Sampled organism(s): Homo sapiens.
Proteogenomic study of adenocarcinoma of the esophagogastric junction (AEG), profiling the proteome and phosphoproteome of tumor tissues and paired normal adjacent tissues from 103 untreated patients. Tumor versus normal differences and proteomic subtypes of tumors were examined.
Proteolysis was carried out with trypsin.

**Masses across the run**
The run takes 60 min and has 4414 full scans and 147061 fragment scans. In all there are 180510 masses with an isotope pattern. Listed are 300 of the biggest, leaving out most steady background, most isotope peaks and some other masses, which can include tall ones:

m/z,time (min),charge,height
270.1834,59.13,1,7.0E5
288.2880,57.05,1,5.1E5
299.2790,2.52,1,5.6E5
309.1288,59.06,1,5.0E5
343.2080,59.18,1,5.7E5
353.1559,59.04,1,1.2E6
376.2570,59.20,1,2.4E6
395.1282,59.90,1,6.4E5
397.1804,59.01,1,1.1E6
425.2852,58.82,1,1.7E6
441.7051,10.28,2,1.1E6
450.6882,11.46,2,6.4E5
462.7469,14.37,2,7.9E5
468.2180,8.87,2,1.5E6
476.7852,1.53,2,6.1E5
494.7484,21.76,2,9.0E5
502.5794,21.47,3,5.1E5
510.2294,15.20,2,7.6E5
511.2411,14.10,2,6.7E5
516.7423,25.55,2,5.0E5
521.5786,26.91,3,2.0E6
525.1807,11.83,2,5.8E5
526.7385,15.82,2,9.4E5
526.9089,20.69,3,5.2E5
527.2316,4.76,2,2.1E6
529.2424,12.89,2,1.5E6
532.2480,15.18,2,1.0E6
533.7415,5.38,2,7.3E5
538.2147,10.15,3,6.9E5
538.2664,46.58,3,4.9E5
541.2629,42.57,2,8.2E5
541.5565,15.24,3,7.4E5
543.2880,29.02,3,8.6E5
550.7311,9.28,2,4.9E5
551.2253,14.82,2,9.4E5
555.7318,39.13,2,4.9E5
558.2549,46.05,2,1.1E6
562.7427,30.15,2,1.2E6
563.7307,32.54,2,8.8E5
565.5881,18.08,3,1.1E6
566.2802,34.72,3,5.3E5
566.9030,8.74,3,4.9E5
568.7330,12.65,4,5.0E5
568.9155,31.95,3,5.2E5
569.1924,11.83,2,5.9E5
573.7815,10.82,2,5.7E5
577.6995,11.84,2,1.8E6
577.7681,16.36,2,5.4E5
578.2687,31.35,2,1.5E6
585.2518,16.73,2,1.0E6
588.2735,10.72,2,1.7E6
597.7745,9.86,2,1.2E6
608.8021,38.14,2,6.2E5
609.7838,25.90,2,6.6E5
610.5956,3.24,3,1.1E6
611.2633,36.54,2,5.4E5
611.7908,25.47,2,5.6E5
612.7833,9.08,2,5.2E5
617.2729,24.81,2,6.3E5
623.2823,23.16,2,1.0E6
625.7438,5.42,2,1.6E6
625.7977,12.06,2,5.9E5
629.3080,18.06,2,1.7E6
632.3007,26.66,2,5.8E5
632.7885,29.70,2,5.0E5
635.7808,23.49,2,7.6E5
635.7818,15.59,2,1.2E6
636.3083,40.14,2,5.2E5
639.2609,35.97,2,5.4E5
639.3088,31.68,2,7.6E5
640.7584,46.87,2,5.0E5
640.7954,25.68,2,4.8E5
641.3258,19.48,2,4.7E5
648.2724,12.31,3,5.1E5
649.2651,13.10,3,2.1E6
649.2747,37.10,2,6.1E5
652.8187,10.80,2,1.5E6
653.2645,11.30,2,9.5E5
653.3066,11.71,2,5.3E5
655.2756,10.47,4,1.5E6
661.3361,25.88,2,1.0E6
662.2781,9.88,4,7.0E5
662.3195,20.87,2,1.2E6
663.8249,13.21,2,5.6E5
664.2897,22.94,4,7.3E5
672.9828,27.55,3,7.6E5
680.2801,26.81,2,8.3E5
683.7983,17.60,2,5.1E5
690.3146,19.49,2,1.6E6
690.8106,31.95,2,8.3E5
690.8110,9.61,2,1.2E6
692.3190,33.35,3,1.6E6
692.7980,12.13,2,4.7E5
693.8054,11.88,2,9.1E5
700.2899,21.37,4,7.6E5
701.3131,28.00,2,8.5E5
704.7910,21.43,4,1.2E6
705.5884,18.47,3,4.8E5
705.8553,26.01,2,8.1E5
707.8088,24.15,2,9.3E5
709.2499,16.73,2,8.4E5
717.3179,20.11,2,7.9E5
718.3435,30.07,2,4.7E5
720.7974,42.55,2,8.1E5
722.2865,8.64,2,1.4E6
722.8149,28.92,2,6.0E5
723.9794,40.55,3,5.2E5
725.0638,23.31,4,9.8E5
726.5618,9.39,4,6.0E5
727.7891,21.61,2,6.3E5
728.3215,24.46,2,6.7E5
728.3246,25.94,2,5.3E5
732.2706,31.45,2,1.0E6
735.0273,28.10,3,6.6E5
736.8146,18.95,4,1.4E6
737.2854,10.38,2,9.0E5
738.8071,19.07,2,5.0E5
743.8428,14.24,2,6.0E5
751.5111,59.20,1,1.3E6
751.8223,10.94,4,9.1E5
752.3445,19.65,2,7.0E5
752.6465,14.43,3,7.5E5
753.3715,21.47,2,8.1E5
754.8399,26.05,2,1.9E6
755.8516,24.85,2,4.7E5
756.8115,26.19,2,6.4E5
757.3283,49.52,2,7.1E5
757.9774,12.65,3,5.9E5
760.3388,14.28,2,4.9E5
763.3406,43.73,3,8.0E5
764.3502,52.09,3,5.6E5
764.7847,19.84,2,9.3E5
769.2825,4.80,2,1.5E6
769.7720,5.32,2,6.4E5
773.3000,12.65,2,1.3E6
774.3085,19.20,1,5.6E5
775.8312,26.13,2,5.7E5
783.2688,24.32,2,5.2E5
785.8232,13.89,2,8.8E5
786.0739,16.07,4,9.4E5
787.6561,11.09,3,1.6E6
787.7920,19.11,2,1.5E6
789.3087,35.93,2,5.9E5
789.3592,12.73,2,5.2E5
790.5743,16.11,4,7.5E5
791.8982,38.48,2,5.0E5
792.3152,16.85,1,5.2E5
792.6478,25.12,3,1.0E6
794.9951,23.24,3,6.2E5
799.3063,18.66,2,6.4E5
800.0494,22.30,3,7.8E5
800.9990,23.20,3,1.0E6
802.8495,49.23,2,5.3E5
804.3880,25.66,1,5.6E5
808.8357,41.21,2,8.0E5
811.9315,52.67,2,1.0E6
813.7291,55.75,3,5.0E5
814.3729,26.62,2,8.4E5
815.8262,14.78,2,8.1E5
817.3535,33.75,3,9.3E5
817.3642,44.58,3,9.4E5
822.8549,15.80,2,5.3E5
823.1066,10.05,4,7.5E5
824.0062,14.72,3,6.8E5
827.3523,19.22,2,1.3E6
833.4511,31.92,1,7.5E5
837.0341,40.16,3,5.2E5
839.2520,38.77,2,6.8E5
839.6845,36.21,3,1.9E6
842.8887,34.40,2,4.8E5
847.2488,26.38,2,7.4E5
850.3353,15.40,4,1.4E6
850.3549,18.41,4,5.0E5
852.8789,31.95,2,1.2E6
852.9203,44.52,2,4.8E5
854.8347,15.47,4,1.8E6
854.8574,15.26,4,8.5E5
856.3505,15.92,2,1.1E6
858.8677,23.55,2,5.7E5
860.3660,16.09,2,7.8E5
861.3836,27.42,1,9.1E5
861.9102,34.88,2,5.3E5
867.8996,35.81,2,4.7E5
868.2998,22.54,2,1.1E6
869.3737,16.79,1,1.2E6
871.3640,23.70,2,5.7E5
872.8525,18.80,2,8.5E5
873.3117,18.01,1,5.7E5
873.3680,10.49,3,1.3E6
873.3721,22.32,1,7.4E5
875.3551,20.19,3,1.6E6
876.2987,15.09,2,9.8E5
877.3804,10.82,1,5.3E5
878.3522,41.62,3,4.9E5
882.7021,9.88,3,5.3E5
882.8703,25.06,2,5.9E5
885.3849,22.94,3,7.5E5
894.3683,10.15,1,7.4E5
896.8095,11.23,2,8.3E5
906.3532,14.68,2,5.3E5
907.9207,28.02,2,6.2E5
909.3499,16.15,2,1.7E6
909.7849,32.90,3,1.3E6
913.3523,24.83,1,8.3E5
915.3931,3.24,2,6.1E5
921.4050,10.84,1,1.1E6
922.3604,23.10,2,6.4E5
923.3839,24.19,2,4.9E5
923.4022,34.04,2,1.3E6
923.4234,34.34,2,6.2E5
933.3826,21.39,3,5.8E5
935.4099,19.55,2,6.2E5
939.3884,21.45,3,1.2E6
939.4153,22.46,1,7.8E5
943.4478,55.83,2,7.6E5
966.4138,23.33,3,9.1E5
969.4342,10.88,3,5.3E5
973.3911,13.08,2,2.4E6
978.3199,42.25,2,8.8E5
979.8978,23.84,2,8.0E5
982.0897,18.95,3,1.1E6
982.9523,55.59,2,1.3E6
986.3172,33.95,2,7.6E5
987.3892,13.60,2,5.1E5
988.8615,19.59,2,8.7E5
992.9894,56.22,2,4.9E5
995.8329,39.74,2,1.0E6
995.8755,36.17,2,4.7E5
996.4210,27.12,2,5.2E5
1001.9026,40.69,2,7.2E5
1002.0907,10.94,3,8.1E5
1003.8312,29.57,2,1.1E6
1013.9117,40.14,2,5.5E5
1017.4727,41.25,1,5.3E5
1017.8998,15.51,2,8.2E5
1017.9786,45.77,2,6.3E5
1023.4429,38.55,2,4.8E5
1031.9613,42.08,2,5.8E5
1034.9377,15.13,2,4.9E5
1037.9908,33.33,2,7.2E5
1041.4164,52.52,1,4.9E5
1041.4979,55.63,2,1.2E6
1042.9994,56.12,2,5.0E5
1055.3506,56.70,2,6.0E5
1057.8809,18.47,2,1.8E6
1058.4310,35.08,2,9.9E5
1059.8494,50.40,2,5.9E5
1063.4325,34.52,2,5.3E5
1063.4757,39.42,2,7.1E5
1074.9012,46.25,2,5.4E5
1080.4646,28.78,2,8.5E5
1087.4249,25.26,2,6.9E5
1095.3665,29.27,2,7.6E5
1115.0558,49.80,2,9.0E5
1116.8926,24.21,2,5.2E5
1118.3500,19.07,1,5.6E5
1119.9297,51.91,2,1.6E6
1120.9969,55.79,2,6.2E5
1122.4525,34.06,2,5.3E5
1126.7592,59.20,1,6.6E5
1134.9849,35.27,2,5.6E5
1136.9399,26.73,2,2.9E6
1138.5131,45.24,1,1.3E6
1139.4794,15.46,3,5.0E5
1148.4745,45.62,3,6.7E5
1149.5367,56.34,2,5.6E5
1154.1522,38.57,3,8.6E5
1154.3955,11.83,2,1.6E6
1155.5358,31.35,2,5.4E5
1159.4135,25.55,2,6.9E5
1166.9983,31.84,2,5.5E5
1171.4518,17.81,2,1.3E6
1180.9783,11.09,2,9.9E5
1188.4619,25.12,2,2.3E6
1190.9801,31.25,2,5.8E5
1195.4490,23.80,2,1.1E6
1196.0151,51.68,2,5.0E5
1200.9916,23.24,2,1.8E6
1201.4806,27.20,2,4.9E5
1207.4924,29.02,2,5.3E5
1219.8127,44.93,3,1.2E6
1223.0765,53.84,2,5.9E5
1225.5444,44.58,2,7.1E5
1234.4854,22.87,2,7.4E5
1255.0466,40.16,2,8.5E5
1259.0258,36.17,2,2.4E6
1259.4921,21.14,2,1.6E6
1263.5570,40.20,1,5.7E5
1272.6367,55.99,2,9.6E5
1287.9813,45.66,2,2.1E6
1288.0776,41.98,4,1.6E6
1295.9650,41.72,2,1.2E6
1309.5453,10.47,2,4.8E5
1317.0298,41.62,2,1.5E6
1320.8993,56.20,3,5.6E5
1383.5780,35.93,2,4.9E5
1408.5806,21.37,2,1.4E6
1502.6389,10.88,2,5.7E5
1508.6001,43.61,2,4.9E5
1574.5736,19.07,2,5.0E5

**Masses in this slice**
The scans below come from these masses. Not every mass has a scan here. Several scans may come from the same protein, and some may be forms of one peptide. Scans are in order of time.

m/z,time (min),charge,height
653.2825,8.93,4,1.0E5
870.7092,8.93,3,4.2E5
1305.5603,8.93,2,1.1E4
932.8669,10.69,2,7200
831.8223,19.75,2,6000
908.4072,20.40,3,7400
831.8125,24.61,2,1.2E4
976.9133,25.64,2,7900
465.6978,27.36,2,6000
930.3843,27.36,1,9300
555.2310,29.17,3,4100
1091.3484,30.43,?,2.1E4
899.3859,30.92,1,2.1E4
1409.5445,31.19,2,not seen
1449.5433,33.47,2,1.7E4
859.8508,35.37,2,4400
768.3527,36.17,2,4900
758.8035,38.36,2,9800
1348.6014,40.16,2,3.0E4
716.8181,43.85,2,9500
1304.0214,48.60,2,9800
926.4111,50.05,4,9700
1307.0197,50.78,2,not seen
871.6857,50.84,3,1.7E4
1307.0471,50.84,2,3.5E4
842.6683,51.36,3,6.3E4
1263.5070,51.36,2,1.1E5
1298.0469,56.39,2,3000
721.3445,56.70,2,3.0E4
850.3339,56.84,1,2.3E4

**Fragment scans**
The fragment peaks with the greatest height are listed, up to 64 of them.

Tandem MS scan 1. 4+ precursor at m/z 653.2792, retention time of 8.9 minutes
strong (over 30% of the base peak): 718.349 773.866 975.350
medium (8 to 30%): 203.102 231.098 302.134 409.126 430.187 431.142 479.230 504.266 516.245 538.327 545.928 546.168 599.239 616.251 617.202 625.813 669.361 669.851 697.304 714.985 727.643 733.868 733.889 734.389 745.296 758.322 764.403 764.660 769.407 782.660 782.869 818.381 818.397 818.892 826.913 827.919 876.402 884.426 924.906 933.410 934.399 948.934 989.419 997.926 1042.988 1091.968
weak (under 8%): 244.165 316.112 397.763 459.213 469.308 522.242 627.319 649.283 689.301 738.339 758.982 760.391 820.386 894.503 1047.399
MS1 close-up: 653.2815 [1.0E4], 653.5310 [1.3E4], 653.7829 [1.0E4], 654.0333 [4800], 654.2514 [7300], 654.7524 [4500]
Fragment matches: a2 203.10; b2 231.10; y2 244.17; b3 302.13; int(GEE) 316.11; y7-H3PO4^2+ 397.76; b4 430.19; int(GEED) 431.14; y4 469.31; y12^3+ 479.23; y8^2+ 504.27; y13^3+ 522.24; y5-H3PO4 538.33; y14^3+ 545.93; b6-NH3 599.24; b6 616.25; y10^2+ 625.81; y12-H3PO4^2+ 669.36; y12^2+ 718.35; y19^3+ 727.64; y13-H3PO4^2+ 733.89; y13-H3PO4^2+ iso1 734.39; b7 745.30; y6 764.40; y14-H3PO4^2+ 769.41; y13-H2O^2+ 773.87; y13^2+ 782.87; y14^2+ 818.40; y15-H3PO4^2+ 826.91; y16-H3PO4^2+ 884.43; y16-NH3^2+ 924.91; y16^2+ 933.41; y17-H3PO4^2+ 948.93; b9 975.35; y17-NH3^2+ 989.42; y17^2+ 997.93
Top hit: TEAQGEEDDAEGQDQDKKS(ph)PKPK
Assignment confidence: near certain

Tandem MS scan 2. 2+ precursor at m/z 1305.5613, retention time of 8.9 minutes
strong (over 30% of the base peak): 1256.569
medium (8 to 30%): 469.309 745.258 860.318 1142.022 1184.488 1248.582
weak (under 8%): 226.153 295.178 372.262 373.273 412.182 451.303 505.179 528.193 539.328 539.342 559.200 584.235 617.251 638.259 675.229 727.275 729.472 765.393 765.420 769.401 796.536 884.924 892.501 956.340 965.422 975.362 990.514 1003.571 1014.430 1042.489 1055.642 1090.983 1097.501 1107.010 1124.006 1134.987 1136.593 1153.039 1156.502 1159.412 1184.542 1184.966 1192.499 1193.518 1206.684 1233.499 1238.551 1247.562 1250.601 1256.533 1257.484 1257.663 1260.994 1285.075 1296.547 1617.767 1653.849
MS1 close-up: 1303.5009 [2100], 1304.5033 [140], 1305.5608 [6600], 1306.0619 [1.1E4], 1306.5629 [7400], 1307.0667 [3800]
Fragment matches: y2-H2O 226.15; y3 372.26; b4-H2O 412.18; y4-H2O 451.30; y4 469.31; b7-H2O 727.28; y14-H3PO4^2+ 769.40; b8 860.32; y7 892.50; b9 975.36; y8-NH3 990.51; y19^2+ 1090.98; b21-H3PO4^2+ 1134.99; y10 1250.60; precursor-H3PO4^2+ 1256.57; precursor-H2O^2+ 1296.55; y14-H2O 1617.77
Top hit: TEAQGEEDDAEGQDQDKKS(ph)PKPK
Assignment confidence: very likely

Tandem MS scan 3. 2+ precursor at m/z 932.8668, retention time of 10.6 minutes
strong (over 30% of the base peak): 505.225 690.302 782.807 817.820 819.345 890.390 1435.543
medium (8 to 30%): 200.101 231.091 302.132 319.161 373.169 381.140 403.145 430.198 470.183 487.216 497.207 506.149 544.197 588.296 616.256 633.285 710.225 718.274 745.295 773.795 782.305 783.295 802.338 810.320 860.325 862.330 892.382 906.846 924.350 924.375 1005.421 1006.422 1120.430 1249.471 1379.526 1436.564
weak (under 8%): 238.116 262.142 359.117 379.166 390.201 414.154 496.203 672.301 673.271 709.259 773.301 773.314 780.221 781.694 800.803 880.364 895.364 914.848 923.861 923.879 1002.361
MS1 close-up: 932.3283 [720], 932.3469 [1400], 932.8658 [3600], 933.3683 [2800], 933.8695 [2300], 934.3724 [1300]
Compared with scan 1, the neutral mass is about 745.37 Da lighter. The peaks in common include that scan's b3, b4, b6 and b7.
Fragment matches: int(AQ) 200.10; y2 262.14; b3 302.13; int(DQD) 359.12; y3-NH3 373.17; y3 390.20; b4 430.20; b5-NH3 470.18; b5 487.22; y4 505.23; b6 616.26; y5 633.29; y6-H2O 672.30; y6-NH3 673.27; y6 690.30; y13-H2O^2+ 709.26; y13^2+ 718.27; b7 745.30; y14-H2O^2+ 773.30; y14-NH3^2+ 773.80; y14^2+ 782.31; y15^2+ 817.82; y7 819.35; b8 860.33; y8 890.39; precursor-H2O^2+ 923.86; precursor-NH3^2+ 924.35; y9 1005.42; y9 iso1 1006.42; y10 1120.43; y11 1249.47; y13 1435.54
Top hit: TEAQGEEDDAEGQDQDK
Assignment confidence: near certain

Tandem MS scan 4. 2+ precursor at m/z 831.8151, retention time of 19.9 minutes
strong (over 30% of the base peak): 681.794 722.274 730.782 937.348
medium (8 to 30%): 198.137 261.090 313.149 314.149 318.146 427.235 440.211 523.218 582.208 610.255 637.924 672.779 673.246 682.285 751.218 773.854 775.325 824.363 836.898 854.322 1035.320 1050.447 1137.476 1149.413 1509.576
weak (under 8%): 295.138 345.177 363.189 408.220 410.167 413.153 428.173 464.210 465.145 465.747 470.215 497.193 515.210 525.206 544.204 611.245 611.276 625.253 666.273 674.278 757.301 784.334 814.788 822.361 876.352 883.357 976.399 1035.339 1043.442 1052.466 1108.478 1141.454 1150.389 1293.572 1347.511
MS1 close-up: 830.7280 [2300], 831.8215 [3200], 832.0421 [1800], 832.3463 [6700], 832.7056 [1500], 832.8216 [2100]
Fragment matches: int(SPQ) 313.15; y3-H2O 345.18; y3 363.19; b4-H2O 410.17; b4 428.17; b5-H2O 497.19; b5 515.21; y4 523.22; y5 610.26; b6-NH3 611.28; y11-H2O^2+ 673.25; y12-H3PO4^2+ 681.79; y6-NH3 722.27; y12^2+ 730.78; y7 854.32; y8-H3PO4 937.35; y8 1035.34; y9-H3PO4 1050.45; y10-H3PO4 1137.48
Top hit: DSPQSLT(ph)DESC(cam)SEK
Assignment confidence: near certain

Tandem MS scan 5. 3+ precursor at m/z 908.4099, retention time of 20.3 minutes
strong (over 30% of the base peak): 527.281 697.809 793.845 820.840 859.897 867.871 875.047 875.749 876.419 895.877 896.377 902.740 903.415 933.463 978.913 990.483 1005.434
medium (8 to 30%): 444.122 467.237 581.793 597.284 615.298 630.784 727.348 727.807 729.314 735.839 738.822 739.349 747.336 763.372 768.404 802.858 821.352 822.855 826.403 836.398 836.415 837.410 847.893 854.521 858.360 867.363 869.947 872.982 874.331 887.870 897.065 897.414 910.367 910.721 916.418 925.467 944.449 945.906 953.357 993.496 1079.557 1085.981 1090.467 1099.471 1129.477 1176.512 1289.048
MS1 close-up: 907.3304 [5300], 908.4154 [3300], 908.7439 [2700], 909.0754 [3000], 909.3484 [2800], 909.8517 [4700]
Fragment matches: y9^2+ 467.24; y5 527.28; b12-H3PO4^2+ 581.79; y12-H2O^2+ 615.30; b12^2+ 630.78; b14^2+ 738.82; y7 739.35; b15-H2O^2+ 793.85; b15^2+ 802.86; y8 836.42; b16-H2O^2+ 858.36; y17^2+ 859.90; b16^2+ 867.36; precursor-H3PO4^3+ 875.75; b17^2+ 895.88; b17^2+ iso1 896.38; precursor-NH3^3+ 902.74; y9 933.46; y19^2+ 978.91; y10 990.48; b9 1005.43; b21-NH3^2+ 1090.47; y22^2+ 1129.48; b25^2+ 1289.05
Top hit: KHVTTAEGT(ph)PGTTDQEGPPPDGPPEK
Assignment confidence: toss-up
Other contenders: KHVTT(ph)AEGTPGTTDQEGPPPDGPPEK [long shot]; KHVT(ph)TAEGTPGTTDQEGPPPDGPPEK [long shot]
Too few site-determining ions to place the modification firmly.

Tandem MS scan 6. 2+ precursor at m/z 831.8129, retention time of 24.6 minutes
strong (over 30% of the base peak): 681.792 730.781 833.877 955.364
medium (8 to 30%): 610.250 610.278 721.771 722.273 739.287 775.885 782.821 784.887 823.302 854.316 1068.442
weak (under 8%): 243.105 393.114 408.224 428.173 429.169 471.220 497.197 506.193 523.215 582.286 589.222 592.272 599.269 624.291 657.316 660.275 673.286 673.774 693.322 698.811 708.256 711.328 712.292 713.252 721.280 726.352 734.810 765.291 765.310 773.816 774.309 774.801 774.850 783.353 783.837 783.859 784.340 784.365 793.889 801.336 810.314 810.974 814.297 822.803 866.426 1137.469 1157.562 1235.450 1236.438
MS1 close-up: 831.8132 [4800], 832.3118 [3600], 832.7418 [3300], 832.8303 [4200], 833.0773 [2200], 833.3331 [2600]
The same precursor as scan 4, but 5 min later. A modification may sit on another residue here, which would move the fragments between the two sites. Recurring here: scan 4's b4, y4, y5, y7 and y12^2+.
Fragment matches: int(PQS(ph)) 393.11; b4 428.17; b5-H3PO4 497.20; y4-NH3 506.19; y4 523.22; y5 610.25; b6-H3PO4 610.28; y12-H3PO4^2+ 681.79; b6 708.26; b7-H3PO4 711.33; y6-H2O 721.28; y12-H2O^2+ 721.77; y6-NH3 722.27; y12^2+ 730.78; y6 739.29; y13-H2O^2+ 765.29; precursor-H3PO4^2+ 782.82; precursor-H2O^2+ 822.80; precursor-NH3^2+ 823.30; y7 854.32; y8 955.36; y9 1068.44; y10-H3PO4 1137.47; y10 1235.45
Top hit: DSPQS(ph)LTDESC(cam)SEK
Assignment confidence: near certain

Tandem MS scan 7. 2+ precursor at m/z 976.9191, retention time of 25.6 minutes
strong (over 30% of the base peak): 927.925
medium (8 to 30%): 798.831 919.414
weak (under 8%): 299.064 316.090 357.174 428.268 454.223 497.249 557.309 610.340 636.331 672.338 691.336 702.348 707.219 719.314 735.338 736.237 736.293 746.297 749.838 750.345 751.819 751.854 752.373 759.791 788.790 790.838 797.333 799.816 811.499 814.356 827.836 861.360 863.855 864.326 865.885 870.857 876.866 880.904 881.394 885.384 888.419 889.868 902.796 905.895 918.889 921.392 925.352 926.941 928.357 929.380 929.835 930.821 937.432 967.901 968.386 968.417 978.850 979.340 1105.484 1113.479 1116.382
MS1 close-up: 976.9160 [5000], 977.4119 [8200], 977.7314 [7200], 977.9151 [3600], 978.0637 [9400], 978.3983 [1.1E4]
Fragment matches: b3 357.17; y3 428.27; b4 454.22; y4 557.31; b6-H3PO4 636.33; y5 672.34; y13-H3PO4^2+ 749.84; y13-H3PO4^2+ iso1 750.35; y13^2+ 798.83; y14-H3PO4^2+ 814.36; y7 888.42; b15^2+ 889.87; precursor-H3PO4^2+ 927.93; precursor-H2O^2+ 967.90; precursor-NH3^2+ 968.42
Top hit: INEPLS(ph)DSESEDERPR
Assignment confidence: toss-up
Other contenders: INEPLSDSES(ph)EDERPR [long shot]; INEPLSDS(ph)ESEDERPR [long shot]
Too few site-determining ions to place the modification firmly.

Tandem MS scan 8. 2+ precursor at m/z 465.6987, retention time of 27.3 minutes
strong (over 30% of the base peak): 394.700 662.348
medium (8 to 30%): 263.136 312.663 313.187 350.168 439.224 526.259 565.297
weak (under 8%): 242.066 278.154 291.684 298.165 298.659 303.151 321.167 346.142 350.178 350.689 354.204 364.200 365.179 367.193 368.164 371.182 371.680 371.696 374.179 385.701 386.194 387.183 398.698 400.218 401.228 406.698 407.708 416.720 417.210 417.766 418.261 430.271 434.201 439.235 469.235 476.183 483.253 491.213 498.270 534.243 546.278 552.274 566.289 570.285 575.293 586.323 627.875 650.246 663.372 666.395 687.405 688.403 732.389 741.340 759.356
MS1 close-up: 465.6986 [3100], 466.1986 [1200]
Fragment matches: y2 263.14; int(PSK) 313.19; y3 350.17; int(PSKS) 400.22; precursor-H3PO4^2+ 416.72; b5-H3PO4 483.25; y5 565.30; b6-H3PO4 570.29; b6-H2O 650.25; y6 662.35
Top hit: TS(ph)PSKSPF
Assignment confidence: very likely
Other contenders: T(ph)SPSKSPF [long shot]
Too few site-determining ions to place the modification firmly.

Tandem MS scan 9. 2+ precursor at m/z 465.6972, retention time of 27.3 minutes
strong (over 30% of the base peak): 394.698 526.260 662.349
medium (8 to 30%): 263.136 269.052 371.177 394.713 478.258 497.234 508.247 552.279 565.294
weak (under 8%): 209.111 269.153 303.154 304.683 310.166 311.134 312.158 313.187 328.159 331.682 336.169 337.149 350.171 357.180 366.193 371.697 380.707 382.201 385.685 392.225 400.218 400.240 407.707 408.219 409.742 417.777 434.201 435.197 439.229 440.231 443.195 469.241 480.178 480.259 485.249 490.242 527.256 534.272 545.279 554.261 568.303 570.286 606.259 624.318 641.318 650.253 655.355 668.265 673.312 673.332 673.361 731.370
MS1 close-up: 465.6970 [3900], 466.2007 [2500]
The same precursor as scan 8 and at about the same time. Shared peaks include scan 8's y2, y3, y5 and y6.
Fragment matches: y2 263.14; b2 269.05; int(PSK) 313.19; y6^2+ 331.68; y3 350.17; y7-H3PO4^2+ 366.19; int(PSKS) 400.22; y4 478.26; y5 565.29; b6-H3PO4 570.29; b6-H2O 650.25; y6 662.35; b6 668.27; y7-H3PO4 731.37
Top hit: TS(ph)PSKSPF
Assignment confidence: very likely

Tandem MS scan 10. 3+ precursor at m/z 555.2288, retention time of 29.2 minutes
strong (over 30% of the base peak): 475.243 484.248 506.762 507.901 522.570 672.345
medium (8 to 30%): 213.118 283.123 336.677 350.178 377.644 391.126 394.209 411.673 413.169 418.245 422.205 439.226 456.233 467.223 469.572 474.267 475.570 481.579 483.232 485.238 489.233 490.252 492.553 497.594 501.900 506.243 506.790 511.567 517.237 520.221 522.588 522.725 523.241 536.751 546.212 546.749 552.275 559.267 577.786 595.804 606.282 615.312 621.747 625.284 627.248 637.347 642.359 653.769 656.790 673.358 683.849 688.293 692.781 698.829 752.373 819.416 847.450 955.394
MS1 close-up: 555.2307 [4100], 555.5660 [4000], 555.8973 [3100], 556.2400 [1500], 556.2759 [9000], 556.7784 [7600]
Fragment matches: y6^2+ 336.68; y4 422.21; precursor-H3PO4^3+ 522.57; y5 559.27; y10^2+ 606.28; b10^2+ 621.75; y6 672.35; y7 819.42
Top hit: TS(ph)PSKS(ph)PFLHSGMK
Assignment confidence: likely
Other contenders: T(ph)SPSKS(ph)PFLHSGMK [long shot]; TSPS(ph)KS(ph)PFLHSGMK [long shot]
Too few site-determining ions to place the modification firmly.

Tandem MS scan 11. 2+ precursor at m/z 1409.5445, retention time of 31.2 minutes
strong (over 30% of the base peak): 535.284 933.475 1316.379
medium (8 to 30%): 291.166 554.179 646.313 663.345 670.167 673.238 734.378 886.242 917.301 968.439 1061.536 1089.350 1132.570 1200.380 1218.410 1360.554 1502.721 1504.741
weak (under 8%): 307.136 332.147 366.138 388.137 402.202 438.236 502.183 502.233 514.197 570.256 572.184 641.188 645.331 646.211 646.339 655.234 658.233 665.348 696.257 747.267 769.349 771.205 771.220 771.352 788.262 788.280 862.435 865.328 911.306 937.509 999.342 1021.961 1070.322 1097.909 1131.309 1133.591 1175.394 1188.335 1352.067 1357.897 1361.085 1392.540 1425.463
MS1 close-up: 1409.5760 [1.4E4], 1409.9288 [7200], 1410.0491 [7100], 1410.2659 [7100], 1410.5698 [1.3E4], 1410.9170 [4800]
Fragment matches: y3 291.17; y4 438.24; y5 535.28; b6-H3PO4 572.18; y6-H2O 645.33; y6-NH3 646.31; y6 663.35; b6 670.17; b7-H3PO4 673.24; y7 734.38; b7 771.22; b8-H3PO4 788.26; y8 862.44; b8 886.24; b9-H3PO4 917.30; y9 933.48; y10 1061.54; b11-H3PO4 1089.35; y11 1132.57; b12-H3PO4 1218.41; b12 1316.38; precursor-H3PO4^2+ 1360.55; y15 1502.72
Top hit: S(ph)GDSDQTDEDGEPGSEAQAQAQPFGSK
Assignment confidence: toss-up
Other contenders: SGDS(ph)DQTDEDGEPGSEAQAQAQPFGSK [toss-up]
Too few site-determining ions to place the modification firmly.

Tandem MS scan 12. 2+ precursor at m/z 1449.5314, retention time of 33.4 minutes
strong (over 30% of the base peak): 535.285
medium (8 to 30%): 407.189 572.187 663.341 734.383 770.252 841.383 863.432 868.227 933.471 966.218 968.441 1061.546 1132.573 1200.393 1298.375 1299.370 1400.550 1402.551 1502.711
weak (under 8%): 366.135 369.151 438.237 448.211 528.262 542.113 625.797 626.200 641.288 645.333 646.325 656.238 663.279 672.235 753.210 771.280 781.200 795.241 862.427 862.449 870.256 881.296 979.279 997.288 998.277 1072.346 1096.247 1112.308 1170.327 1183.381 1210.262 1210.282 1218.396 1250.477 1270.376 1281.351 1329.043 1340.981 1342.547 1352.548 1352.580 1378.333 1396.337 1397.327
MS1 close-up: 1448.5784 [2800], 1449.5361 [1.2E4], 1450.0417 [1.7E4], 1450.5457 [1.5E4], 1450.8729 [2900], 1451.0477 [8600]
Fragment matches: y4 438.24; y5 535.29; b5 542.11; b6-H3PO4 572.19; y6-H2O 645.33; y6-NH3 646.33; y6 663.34; y7 734.38; b7-H3PO4 753.21; y8 862.45; b8-H3PO4 868.23; y9 933.47; b8 966.22; b9-H3PO4 997.29; y10 1061.55; b10-H3PO4 1112.31; y11 1132.57; b10 1210.28; b12-H3PO4 1298.38; b12-H3PO4 iso1 1299.37; b12-H2O 1378.33; b12 1396.34; precursor-H3PO4^2+ 1400.55; y15 1502.71
Top hit: S(ph)GDSDQT(ph)DEDGEPGSEAQAQAQPFGSK
Assignment confidence: toss-up
Other contenders: SGDS(ph)DQT(ph)DEDGEPGSEAQAQAQPFGSK [long shot]; S(ph)GDS(ph)DQTDEDGEPGSEAQAQAQPFGSK [long shot]
Too few site-determining ions to place the modification firmly.

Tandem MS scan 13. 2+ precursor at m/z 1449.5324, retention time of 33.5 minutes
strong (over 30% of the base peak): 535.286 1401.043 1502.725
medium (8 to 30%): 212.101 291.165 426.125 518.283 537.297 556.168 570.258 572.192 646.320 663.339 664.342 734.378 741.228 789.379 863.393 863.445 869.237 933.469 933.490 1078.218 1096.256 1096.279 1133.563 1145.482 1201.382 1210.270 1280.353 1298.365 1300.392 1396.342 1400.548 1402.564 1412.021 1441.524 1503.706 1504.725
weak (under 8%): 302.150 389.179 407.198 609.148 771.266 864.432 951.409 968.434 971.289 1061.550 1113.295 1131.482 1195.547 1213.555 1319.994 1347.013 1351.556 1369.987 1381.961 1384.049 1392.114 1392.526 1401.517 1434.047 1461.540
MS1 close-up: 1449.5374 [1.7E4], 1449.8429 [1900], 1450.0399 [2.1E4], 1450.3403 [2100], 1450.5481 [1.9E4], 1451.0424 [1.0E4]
Fragment matches: y3 291.17; int(PFG) 302.15; int(PFGS) 389.18; y5 535.29; b6-H3PO4 572.19; y6-NH3 646.32; y6 663.34; y7 734.38; y9 933.47; y10 1061.55; b9-NH3 1078.22; b10 1210.27; b12-H3PO4 1298.37; b12 1396.34; precursor-H3PO4^2+ 1400.55; precursor-H3PO4^2+ iso1 1401.04; y15 1502.73
Top hit: S(ph)GDSDQT(ph)DEDGEPGSEAQAQAQPFGSK
Assignment confidence: toss-up
Other contenders: SGDS(ph)DQT(ph)DEDGEPGSEAQAQAQPFGSK [long shot]; S(ph)GDS(ph)DQTDEDGEPGSEAQAQAQPFGSK [long shot]
Too few site-determining ions to place the modification firmly.

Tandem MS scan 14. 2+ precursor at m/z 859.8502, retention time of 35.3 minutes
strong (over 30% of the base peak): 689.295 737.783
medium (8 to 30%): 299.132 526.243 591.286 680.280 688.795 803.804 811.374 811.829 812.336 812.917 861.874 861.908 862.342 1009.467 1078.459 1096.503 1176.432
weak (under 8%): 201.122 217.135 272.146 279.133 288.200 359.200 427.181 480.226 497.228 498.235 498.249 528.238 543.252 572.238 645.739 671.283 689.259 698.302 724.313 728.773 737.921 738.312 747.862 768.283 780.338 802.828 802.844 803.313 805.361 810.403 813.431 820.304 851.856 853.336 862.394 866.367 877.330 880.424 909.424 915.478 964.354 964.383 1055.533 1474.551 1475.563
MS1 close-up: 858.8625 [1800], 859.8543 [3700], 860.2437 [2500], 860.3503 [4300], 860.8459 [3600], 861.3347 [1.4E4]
Fragment matches: a2 217.14; int(PSN) 299.13; y3 359.20; b5 543.25; y5-H3PO4 591.29; y11^2+ 645.74; y13-H3PO4^2+ 688.80; y5 689.26; y13-H3PO4^2+ iso1 689.30; y13-H2O^2+ 728.77; y13^2+ 737.78; b7-NH3 738.31; y14^2+ 803.31; y6 820.30; y8-H3PO4 866.37; y7 877.33; y8 964.35; y10-H3PO4 1078.46; y10 1176.43; y13 1474.55; y13 iso1 1475.56
Top hit: LMPSNPDSGMYS(ph)PSR
Assignment confidence: very likely

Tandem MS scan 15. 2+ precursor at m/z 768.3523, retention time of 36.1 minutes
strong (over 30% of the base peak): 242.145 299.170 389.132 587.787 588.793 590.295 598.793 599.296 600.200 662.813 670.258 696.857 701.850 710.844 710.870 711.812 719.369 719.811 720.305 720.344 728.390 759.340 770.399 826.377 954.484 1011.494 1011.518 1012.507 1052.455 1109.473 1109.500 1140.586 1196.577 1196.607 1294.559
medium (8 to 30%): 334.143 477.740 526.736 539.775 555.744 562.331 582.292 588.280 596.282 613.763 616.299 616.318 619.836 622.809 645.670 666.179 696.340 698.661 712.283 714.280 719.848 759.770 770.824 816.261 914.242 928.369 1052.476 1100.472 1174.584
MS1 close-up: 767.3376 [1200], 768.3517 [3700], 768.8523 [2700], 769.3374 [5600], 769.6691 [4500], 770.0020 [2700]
Fragment matches: b2 242.15; b3 299.17; y8-H3PO4^2+ 477.74; y8^2+ 526.74; y12-H3PO4^2+ 598.79; y12-H3PO4^2+ iso1 599.30; y4 600.20; y13^2+ 711.81; precursor-H3PO4^2+ 719.37; y6-H3PO4 728.39; precursor-H2O^2+ 759.34; y6 826.38; y8-H3PO4 954.48; y9-H3PO4 1011.52; y8 1052.48; y9 1109.50; y12-H3PO4 1196.58; y12 1294.56
Top hit: LQGGAGPELIS(ph)EER
Assignment confidence: near certain

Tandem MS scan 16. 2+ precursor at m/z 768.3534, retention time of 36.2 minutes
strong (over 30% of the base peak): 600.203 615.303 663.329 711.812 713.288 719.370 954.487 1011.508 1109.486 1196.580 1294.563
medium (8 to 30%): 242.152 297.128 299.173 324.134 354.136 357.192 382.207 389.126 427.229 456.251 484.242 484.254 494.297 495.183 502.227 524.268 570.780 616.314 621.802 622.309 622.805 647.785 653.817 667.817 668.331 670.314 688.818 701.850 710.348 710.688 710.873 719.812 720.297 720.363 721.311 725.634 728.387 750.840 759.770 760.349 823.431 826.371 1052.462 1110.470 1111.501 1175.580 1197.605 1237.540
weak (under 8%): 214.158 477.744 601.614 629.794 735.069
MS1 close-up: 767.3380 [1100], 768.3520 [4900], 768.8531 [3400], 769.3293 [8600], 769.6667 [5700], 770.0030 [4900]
The same precursor as scan 15 and at about the same time. Shared peaks include scan 15's b2, b3, y4, y6, y8, y9, y12 and y13^2+.
Fragment matches: a2 214.16; b2 242.15; b3 299.17; b5 427.23; y8-H3PO4^2+ 477.74; b6 484.25; y4-H3PO4 502.23; y4 600.20; y5-H3PO4 615.30; y12^2+ 647.79; b8 710.35; y13^2+ 711.81; y5 713.29; precursor-H3PO4^2+ 719.37; y6-H3PO4 728.39; b9 823.43; y6 826.37; y8-H3PO4 954.49; y9-H3PO4 1011.51; y8 1052.46; y9 1109.49; y12-H3PO4 1196.58; y11 1237.54; y12 1294.56
Top hit: LQGGAGPELIS(ph)EER
Assignment confidence: near certain

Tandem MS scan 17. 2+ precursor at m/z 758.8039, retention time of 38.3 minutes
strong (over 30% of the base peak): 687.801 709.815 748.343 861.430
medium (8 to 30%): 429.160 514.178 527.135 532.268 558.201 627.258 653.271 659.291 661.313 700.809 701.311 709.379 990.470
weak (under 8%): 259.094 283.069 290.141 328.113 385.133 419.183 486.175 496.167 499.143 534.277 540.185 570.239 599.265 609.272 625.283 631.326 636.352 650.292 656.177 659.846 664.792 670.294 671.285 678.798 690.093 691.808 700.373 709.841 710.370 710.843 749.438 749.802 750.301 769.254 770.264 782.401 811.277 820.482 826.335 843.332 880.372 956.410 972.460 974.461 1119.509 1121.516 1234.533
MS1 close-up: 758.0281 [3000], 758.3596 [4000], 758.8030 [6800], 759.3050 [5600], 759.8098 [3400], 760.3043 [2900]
Fragment matches: b2 283.07; y2 290.14; y3 419.18; b4-H3PO4 429.16; a4 499.14; b4 527.14; y4 532.27; b5-H3PO4 558.20; b5 656.18; y11-H3PO4^2+ 659.29; y5 661.31; b6-H3PO4 671.29; precursor-H3PO4^2+ 709.82; y6 748.34; precursor-H2O^2+ 749.80; b6 769.25; y7 861.43; y8-H2O 972.46; y8 990.47; y9 1119.51; y10 1234.53
Top hit: TT(ph)DEELSELEDR
Assignment confidence: likely
Other contenders: T(ph)TDEELSELEDR [long shot]
Too few site-determining ions to place the modification firmly.

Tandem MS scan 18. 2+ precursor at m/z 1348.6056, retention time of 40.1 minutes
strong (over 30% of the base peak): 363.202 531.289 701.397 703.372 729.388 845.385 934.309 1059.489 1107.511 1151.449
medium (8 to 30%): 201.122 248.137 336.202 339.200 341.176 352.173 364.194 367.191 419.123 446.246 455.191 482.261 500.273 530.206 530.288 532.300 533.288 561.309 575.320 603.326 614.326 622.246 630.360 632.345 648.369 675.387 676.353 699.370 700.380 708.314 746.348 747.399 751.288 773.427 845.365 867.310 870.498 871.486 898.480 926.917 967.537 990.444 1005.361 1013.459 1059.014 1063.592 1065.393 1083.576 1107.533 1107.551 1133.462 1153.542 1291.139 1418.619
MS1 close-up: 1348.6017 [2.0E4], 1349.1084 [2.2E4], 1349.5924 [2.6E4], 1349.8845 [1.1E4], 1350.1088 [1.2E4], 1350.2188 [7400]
Fragment matches: b2 201.12; int(PPPA) 363.20; int(EC(cam)E) 419.12; b5-H3PO4 482.26; int(PSTDE) 530.21; int(PPPAPA) 531.29; y5 622.25; b8-H3PO4 747.40; y6 751.29; b8 845.39; b10 1013.46; y21^2+ 1059.01; b12-H3PO4 1083.58; y22^2+ 1107.53; y10-H2O 1133.46; y10 1151.45; y13 1418.62
Top hit: LSTT(ph)PPPAPAPAPAPVPSTDEC(cam)EDAK
Assignment confidence: likely
Other contenders: LST(ph)TPPPAPAPAPAPVPSTDEC(cam)EDAK [long shot]
Too few site-determining ions to place the modification firmly.

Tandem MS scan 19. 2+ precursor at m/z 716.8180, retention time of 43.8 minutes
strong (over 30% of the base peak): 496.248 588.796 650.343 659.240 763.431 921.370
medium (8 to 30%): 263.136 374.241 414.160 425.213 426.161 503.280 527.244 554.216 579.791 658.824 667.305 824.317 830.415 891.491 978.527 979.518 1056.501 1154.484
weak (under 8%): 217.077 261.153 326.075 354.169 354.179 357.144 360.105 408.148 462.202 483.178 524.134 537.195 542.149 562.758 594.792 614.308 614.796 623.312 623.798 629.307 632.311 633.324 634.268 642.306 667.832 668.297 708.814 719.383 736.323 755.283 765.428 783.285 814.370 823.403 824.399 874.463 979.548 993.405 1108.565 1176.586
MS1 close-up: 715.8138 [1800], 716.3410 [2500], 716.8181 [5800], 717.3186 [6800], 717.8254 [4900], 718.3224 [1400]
Fragment matches: y2 261.15; b3 326.08; b4-H3PO4 357.14; y3 374.24; y4 503.28; b5-H2O 524.13; b5 542.15; y10-H3PO4^2+ 588.80; y11-H3PO4^2+ 632.31; y5-NH3 633.32; y5 650.34; precursor-H3PO4^2+ 667.83; y6 763.43; b7 783.29; y7-NH3 874.46; y7 891.49; y8 978.53; b10-H2O 1154.48; y10-H3PO4 1176.59
Top hit: ASS(ph)ESQIFELNK
Assignment confidence: very likely

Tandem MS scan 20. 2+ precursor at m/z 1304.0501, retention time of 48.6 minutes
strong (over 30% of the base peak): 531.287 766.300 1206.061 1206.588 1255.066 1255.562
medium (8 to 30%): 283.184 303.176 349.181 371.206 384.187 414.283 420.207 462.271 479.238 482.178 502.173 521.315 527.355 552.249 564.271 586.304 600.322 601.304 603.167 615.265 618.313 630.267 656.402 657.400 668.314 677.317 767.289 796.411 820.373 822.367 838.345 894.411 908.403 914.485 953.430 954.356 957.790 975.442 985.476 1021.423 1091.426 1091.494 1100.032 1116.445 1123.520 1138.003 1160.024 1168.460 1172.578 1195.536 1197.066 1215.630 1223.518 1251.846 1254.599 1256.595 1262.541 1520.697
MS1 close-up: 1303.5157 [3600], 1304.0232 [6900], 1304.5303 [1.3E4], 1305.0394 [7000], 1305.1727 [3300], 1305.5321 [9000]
Fragment matches: b4 462.27; y5 527.36; b5-H3PO4 531.29; y6 656.40; y15^2+ 822.37; y8 914.49; y21-H3PO4^2+ 1138.00; y10 1172.58; b11-H3PO4 1223.52; precursor-H3PO4^2+ 1255.07; precursor-H3PO4^2+ iso1 1255.56
Top hit: FSKVS(ph)S(ph)PAPMEGGEEEEELLGPK
Assignment confidence: very likely

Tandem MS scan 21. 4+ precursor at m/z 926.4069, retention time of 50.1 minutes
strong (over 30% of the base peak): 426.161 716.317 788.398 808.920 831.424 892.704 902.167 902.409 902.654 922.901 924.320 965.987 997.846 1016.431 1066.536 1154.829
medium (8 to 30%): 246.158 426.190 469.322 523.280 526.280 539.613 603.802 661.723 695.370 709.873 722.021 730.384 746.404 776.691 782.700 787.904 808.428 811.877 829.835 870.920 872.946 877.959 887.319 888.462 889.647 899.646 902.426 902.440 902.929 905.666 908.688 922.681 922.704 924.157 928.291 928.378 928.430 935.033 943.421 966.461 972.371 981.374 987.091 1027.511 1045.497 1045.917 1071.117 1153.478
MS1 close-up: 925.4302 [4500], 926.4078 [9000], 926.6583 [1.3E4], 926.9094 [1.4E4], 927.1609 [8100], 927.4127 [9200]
Fragment matches: y2 246.16; y13^2+ 695.37; y18^2+ 965.99
Top hit: LLS(ph)VHDFDFEGDSDDSTQPQGHSLHLSSVPEAR
Assignment confidence: toss-up
Other contenders: LLSVHDFDFEGDS(ph)DDSTQPQGHSLHLSSVPEAR [long shot]
Too few site-determining ions to place the modification firmly.

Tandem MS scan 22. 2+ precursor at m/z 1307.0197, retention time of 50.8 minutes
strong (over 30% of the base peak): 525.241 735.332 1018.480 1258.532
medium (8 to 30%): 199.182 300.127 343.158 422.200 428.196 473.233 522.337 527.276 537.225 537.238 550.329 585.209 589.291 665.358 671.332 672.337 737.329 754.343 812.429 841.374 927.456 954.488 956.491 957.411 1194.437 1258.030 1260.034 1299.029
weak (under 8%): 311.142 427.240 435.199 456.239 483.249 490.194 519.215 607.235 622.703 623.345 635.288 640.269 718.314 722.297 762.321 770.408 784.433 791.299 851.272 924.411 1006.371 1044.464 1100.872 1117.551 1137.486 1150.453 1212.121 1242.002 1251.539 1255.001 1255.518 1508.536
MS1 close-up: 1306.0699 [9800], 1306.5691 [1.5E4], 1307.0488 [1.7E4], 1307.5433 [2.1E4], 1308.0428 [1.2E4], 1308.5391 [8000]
Fragment matches: a2 199.18; y3 300.13; y4 428.20; a5 522.34; y5 525.24; b5 550.33; y6-H2O 635.29; b6 665.36; y7-NH3 737.33; y7 754.34; a7 784.43; b7 812.43; y8 841.37; b8 927.46; b19-H3PO4^2+ 1044.46; y19^2+ 1100.87; precursor-H3PO4^2+ 1258.03; precursor-H3PO4^2+ iso1 1258.53
Top hit: LLSVHDFDFEGDS(ph)DDSTQPQGHS
Assignment confidence: very likely

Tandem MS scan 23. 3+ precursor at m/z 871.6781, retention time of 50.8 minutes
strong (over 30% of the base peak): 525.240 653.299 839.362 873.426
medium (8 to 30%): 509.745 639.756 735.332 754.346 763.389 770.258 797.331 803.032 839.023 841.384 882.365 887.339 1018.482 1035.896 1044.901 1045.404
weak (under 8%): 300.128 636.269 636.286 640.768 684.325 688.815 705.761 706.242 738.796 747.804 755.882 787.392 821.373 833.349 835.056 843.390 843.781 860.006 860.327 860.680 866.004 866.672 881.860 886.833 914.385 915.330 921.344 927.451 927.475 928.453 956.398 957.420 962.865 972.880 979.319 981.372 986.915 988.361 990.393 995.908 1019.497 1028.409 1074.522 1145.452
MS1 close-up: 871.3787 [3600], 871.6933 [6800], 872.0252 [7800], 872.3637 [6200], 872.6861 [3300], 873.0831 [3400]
Same neutral mass as scan 22, at another charge and at about the same time. Shared peaks include scan 22's b8, y3, y5, y7 and y8.
Fragment matches: y3 300.13; y5 525.24; y6-NH3 636.27; y6 653.30; y7 754.35; y14^2+ 770.26; precursor-H3PO4^3+ 839.02; precursor-H3PO4^3+ iso1 839.36; y8 841.38; y15^2+ 843.78; precursor-NH3^3+ 866.00; b15^2+ 886.83; b16-H2O^2+ 921.34; b8 927.45; b8 iso1 928.45; y9 956.40; b18-H3PO4^2+ 995.91; b18-H2O^2+ 1035.90; b18^2+ 1044.90; b9 1074.52
Top hit: LLSVHDFDFEGDS(ph)DDSTQPQGHS
Assignment confidence: very likely

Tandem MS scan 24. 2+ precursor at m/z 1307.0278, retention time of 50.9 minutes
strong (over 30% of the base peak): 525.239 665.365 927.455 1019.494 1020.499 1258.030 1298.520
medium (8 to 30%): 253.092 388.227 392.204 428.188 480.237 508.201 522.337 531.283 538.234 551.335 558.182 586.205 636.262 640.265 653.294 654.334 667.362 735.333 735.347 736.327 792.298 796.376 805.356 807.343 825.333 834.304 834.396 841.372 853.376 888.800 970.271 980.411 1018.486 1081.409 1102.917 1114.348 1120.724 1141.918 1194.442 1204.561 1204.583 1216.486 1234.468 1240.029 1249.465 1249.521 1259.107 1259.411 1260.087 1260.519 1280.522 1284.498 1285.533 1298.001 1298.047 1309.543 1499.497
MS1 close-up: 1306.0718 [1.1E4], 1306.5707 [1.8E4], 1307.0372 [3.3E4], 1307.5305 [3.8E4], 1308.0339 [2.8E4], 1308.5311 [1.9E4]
Same precursor as scan 22 and at about the same time. Recurring here: scan 22's b6, b8, y4, y5 and y8.
Fragment matches: y4 428.19; y5 525.24; y6-NH3 636.26; y6 653.29; b6 665.37; y7-H2O 736.33; y8 841.37; b8 927.46; y20-NH3^2+ 1141.92; precursor-H3PO4^2+ 1258.03; precursor-H2O^2+ 1298.00; precursor-NH3^2+ 1298.52
Top hit: LLSVHDFDFEGDS(ph)DDSTQPQGHS
Assignment confidence: very likely

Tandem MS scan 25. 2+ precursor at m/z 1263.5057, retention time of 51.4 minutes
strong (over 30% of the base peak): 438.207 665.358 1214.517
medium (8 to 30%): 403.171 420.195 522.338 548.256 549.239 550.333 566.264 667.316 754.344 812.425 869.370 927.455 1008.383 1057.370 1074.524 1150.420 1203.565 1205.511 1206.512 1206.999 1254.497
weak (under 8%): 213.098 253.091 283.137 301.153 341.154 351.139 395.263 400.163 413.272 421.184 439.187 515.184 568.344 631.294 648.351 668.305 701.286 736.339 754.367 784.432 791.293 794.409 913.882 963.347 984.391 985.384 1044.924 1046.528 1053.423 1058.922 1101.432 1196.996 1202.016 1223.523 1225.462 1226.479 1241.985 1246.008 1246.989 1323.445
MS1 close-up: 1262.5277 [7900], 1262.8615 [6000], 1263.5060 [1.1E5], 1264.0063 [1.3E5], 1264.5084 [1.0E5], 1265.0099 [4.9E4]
Against scan 23, this peptide measures about 87.02 Da lighter. Shared peaks include that scan's b8 and b9. Moved by the same mass: that scan's y7 to 667.32 (y6 here), y9 to 869.37 (y8 here).
Fragment matches: y2 213.10; int(HD) 253.09; int(PQG) 283.14; y3 341.15; b4-H2O 395.26; int(HDF) 400.16; b4 413.27; y4-H2O 420.20; y4-NH3 421.18; y4 438.21; int(HDFD) 515.18; a5 522.34; y5-NH3 549.24; b5 550.33; y5 566.26; b6 665.36; y6 667.32; y7-H2O 736.34; y7 754.34; a7 784.43; b7-H2O 794.41; b7 812.43; y8 869.37; b8 927.46; y9 984.39; y18-H3PO4^2+ 1008.38; a9 1046.53; y10-H3PO4 1053.42; y18^2+ 1057.37; b9 1074.52; y20-H3PO4^2+ 1101.43; y20^2+ 1150.42; b10 1203.57; precursor-H3PO4^2+ 1214.52; y12-H3PO4 1225.46; precursor-H2O^2+ 1254.50; y12 1323.45
Top hit: LLSVHDFDFEGDS(ph)DDSTQPQGH
Assignment confidence: near certain

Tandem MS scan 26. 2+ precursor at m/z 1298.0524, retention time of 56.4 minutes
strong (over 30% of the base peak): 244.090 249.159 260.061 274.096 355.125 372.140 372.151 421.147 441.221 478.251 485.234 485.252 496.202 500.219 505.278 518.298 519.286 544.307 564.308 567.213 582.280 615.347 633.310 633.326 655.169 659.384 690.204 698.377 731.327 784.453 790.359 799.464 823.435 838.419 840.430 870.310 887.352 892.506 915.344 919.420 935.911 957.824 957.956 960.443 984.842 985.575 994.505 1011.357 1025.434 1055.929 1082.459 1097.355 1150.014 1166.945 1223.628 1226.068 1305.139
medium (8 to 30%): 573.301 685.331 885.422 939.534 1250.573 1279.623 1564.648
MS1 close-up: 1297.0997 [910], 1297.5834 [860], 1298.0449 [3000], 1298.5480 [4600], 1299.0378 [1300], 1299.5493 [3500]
Fragment matches: b2 244.09; b3-NH3 355.13; b3 372.15; b4 485.23; y4-NH3 567.21; b5 582.28; b7 823.44; y7 915.34; y17^2+ 1055.93
Top hit: NEQLPLQYLADVDT(ph)SDEES(ph)IR
Assignment confidence: long shot
Other contenders: NEQLPLQYLADVDT(ph)S(ph)DEESIR [long shot]; NEQLPLQY(ph)LADVDTSDEES(ph)IR [long shot]; NEQLPLQY(ph)LADVDTS(ph)DEESIR [long shot]
Too few site-determining ions to place the modification firmly.

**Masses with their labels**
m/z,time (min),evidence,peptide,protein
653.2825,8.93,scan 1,TEAQGEEDDAEGQDQDKKS(ph)PKPK,AP3D1 (or a close relative)
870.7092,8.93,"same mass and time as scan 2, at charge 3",TEAQGEEDDAEGQDQDKKS(ph)PKPK,AP3D1 (or a close relative)
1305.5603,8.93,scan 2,TEAQGEEDDAEGQDQDKKS(ph)PKPK,AP3D1 (or a close relative)
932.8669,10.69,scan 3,TEAQGEEDDAEGQDQDK,AP3D1 (or a close relative)
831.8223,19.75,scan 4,DSPQSLT(ph)DESC(cam)SEK,MLPH
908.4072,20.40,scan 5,KHVTTAEGT(ph)PGTTDQEGPPPDGPPEK (site uncertain),ARID1A
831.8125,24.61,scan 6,DSPQS(ph)LTDESC(cam)SEK,MLPH
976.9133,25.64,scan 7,INEPLS(ph)DSESEDERPR (site uncertain),AP3D1 (or a close relative)
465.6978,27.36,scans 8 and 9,TS(ph)PSKSPF,ARID1A
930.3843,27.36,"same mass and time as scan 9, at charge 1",TS(ph)PSKSPF,ARID1A
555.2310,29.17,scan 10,TS(ph)PSKS(ph)PFLHSGMK (site uncertain),ARID1A
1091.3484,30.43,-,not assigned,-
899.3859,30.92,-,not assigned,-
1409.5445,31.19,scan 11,S(ph)GDSDQTDEDGEPGSEAQAQAQPFGSK (site uncertain),MLPH
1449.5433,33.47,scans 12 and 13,S(ph)GDSDQT(ph)DEDGEPGSEAQAQAQPFGSK (site uncertain),MLPH
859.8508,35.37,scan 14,LMPSNPDSGMYS(ph)PSR,ARID1A
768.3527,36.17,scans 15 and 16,LQGGAGPELIS(ph)EER,MLPH
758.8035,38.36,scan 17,TT(ph)DEELSELEDR (site uncertain),MLPH
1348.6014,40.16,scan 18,LSTT(ph)PPPAPAPAPAPVPSTDEC(cam)EDAK (site uncertain),AP3D1
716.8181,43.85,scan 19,ASS(ph)ESQIFELNK,MLPH
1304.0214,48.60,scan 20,FSKVS(ph)S(ph)PAPMEGGEEEEELLGPK,ARID1A
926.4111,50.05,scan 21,LLS(ph)VHDFDFEGDSDDSTQPQGHSLHLSSVPEAR (only a guess),"MLPH, if the peptide is right"
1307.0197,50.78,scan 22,LLSVHDFDFEGDS(ph)DDSTQPQGHS,MLPH
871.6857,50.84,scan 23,LLSVHDFDFEGDS(ph)DDSTQPQGHS,MLPH
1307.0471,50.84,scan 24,LLSVHDFDFEGDS(ph)DDSTQPQGHS,MLPH
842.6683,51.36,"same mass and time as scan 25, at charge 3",LLSVHDFDFEGDS(ph)DDSTQPQGH,MLPH
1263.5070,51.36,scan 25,LLSVHDFDFEGDS(ph)DDSTQPQGH,MLPH
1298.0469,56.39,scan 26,NEQLPLQYLADVDT(ph)SDEES(ph)IR (only a guess),"MLPH, if the peptide is right"
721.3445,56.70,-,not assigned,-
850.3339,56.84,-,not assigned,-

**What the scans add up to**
- Scans 1, 2, 3, 7 and 18: 4 peptides of Isoform 2 of AP-3 complex subunit delta-1 (AP3D1, O14617-2). These scans cover residues 536-551 and 784-832 of its 1112 residues. 3 of the peptides could also come from a close relative.
- Scans 4, 6, 11, 12, 13, 15, 16, 17, 19, 22, 23, 24 and 25: 7 peptides of Melanophilin (MLPH, Q9BV36). These scans cover residues 145-185, 189-211, 222-235, 335-346 and 457-468 of its 600 residues. Scans 21 and 26 may belong here too.
- Scans 5, 8, 9, 10, 14 and 20: 5 peptides of AT-rich interactive domain-containing protein 1A (ARID1A, O14497). These scans cover residues 1309-1323, 1599-1612, 1750-1772 and 1880-1905 of its 2285 residues.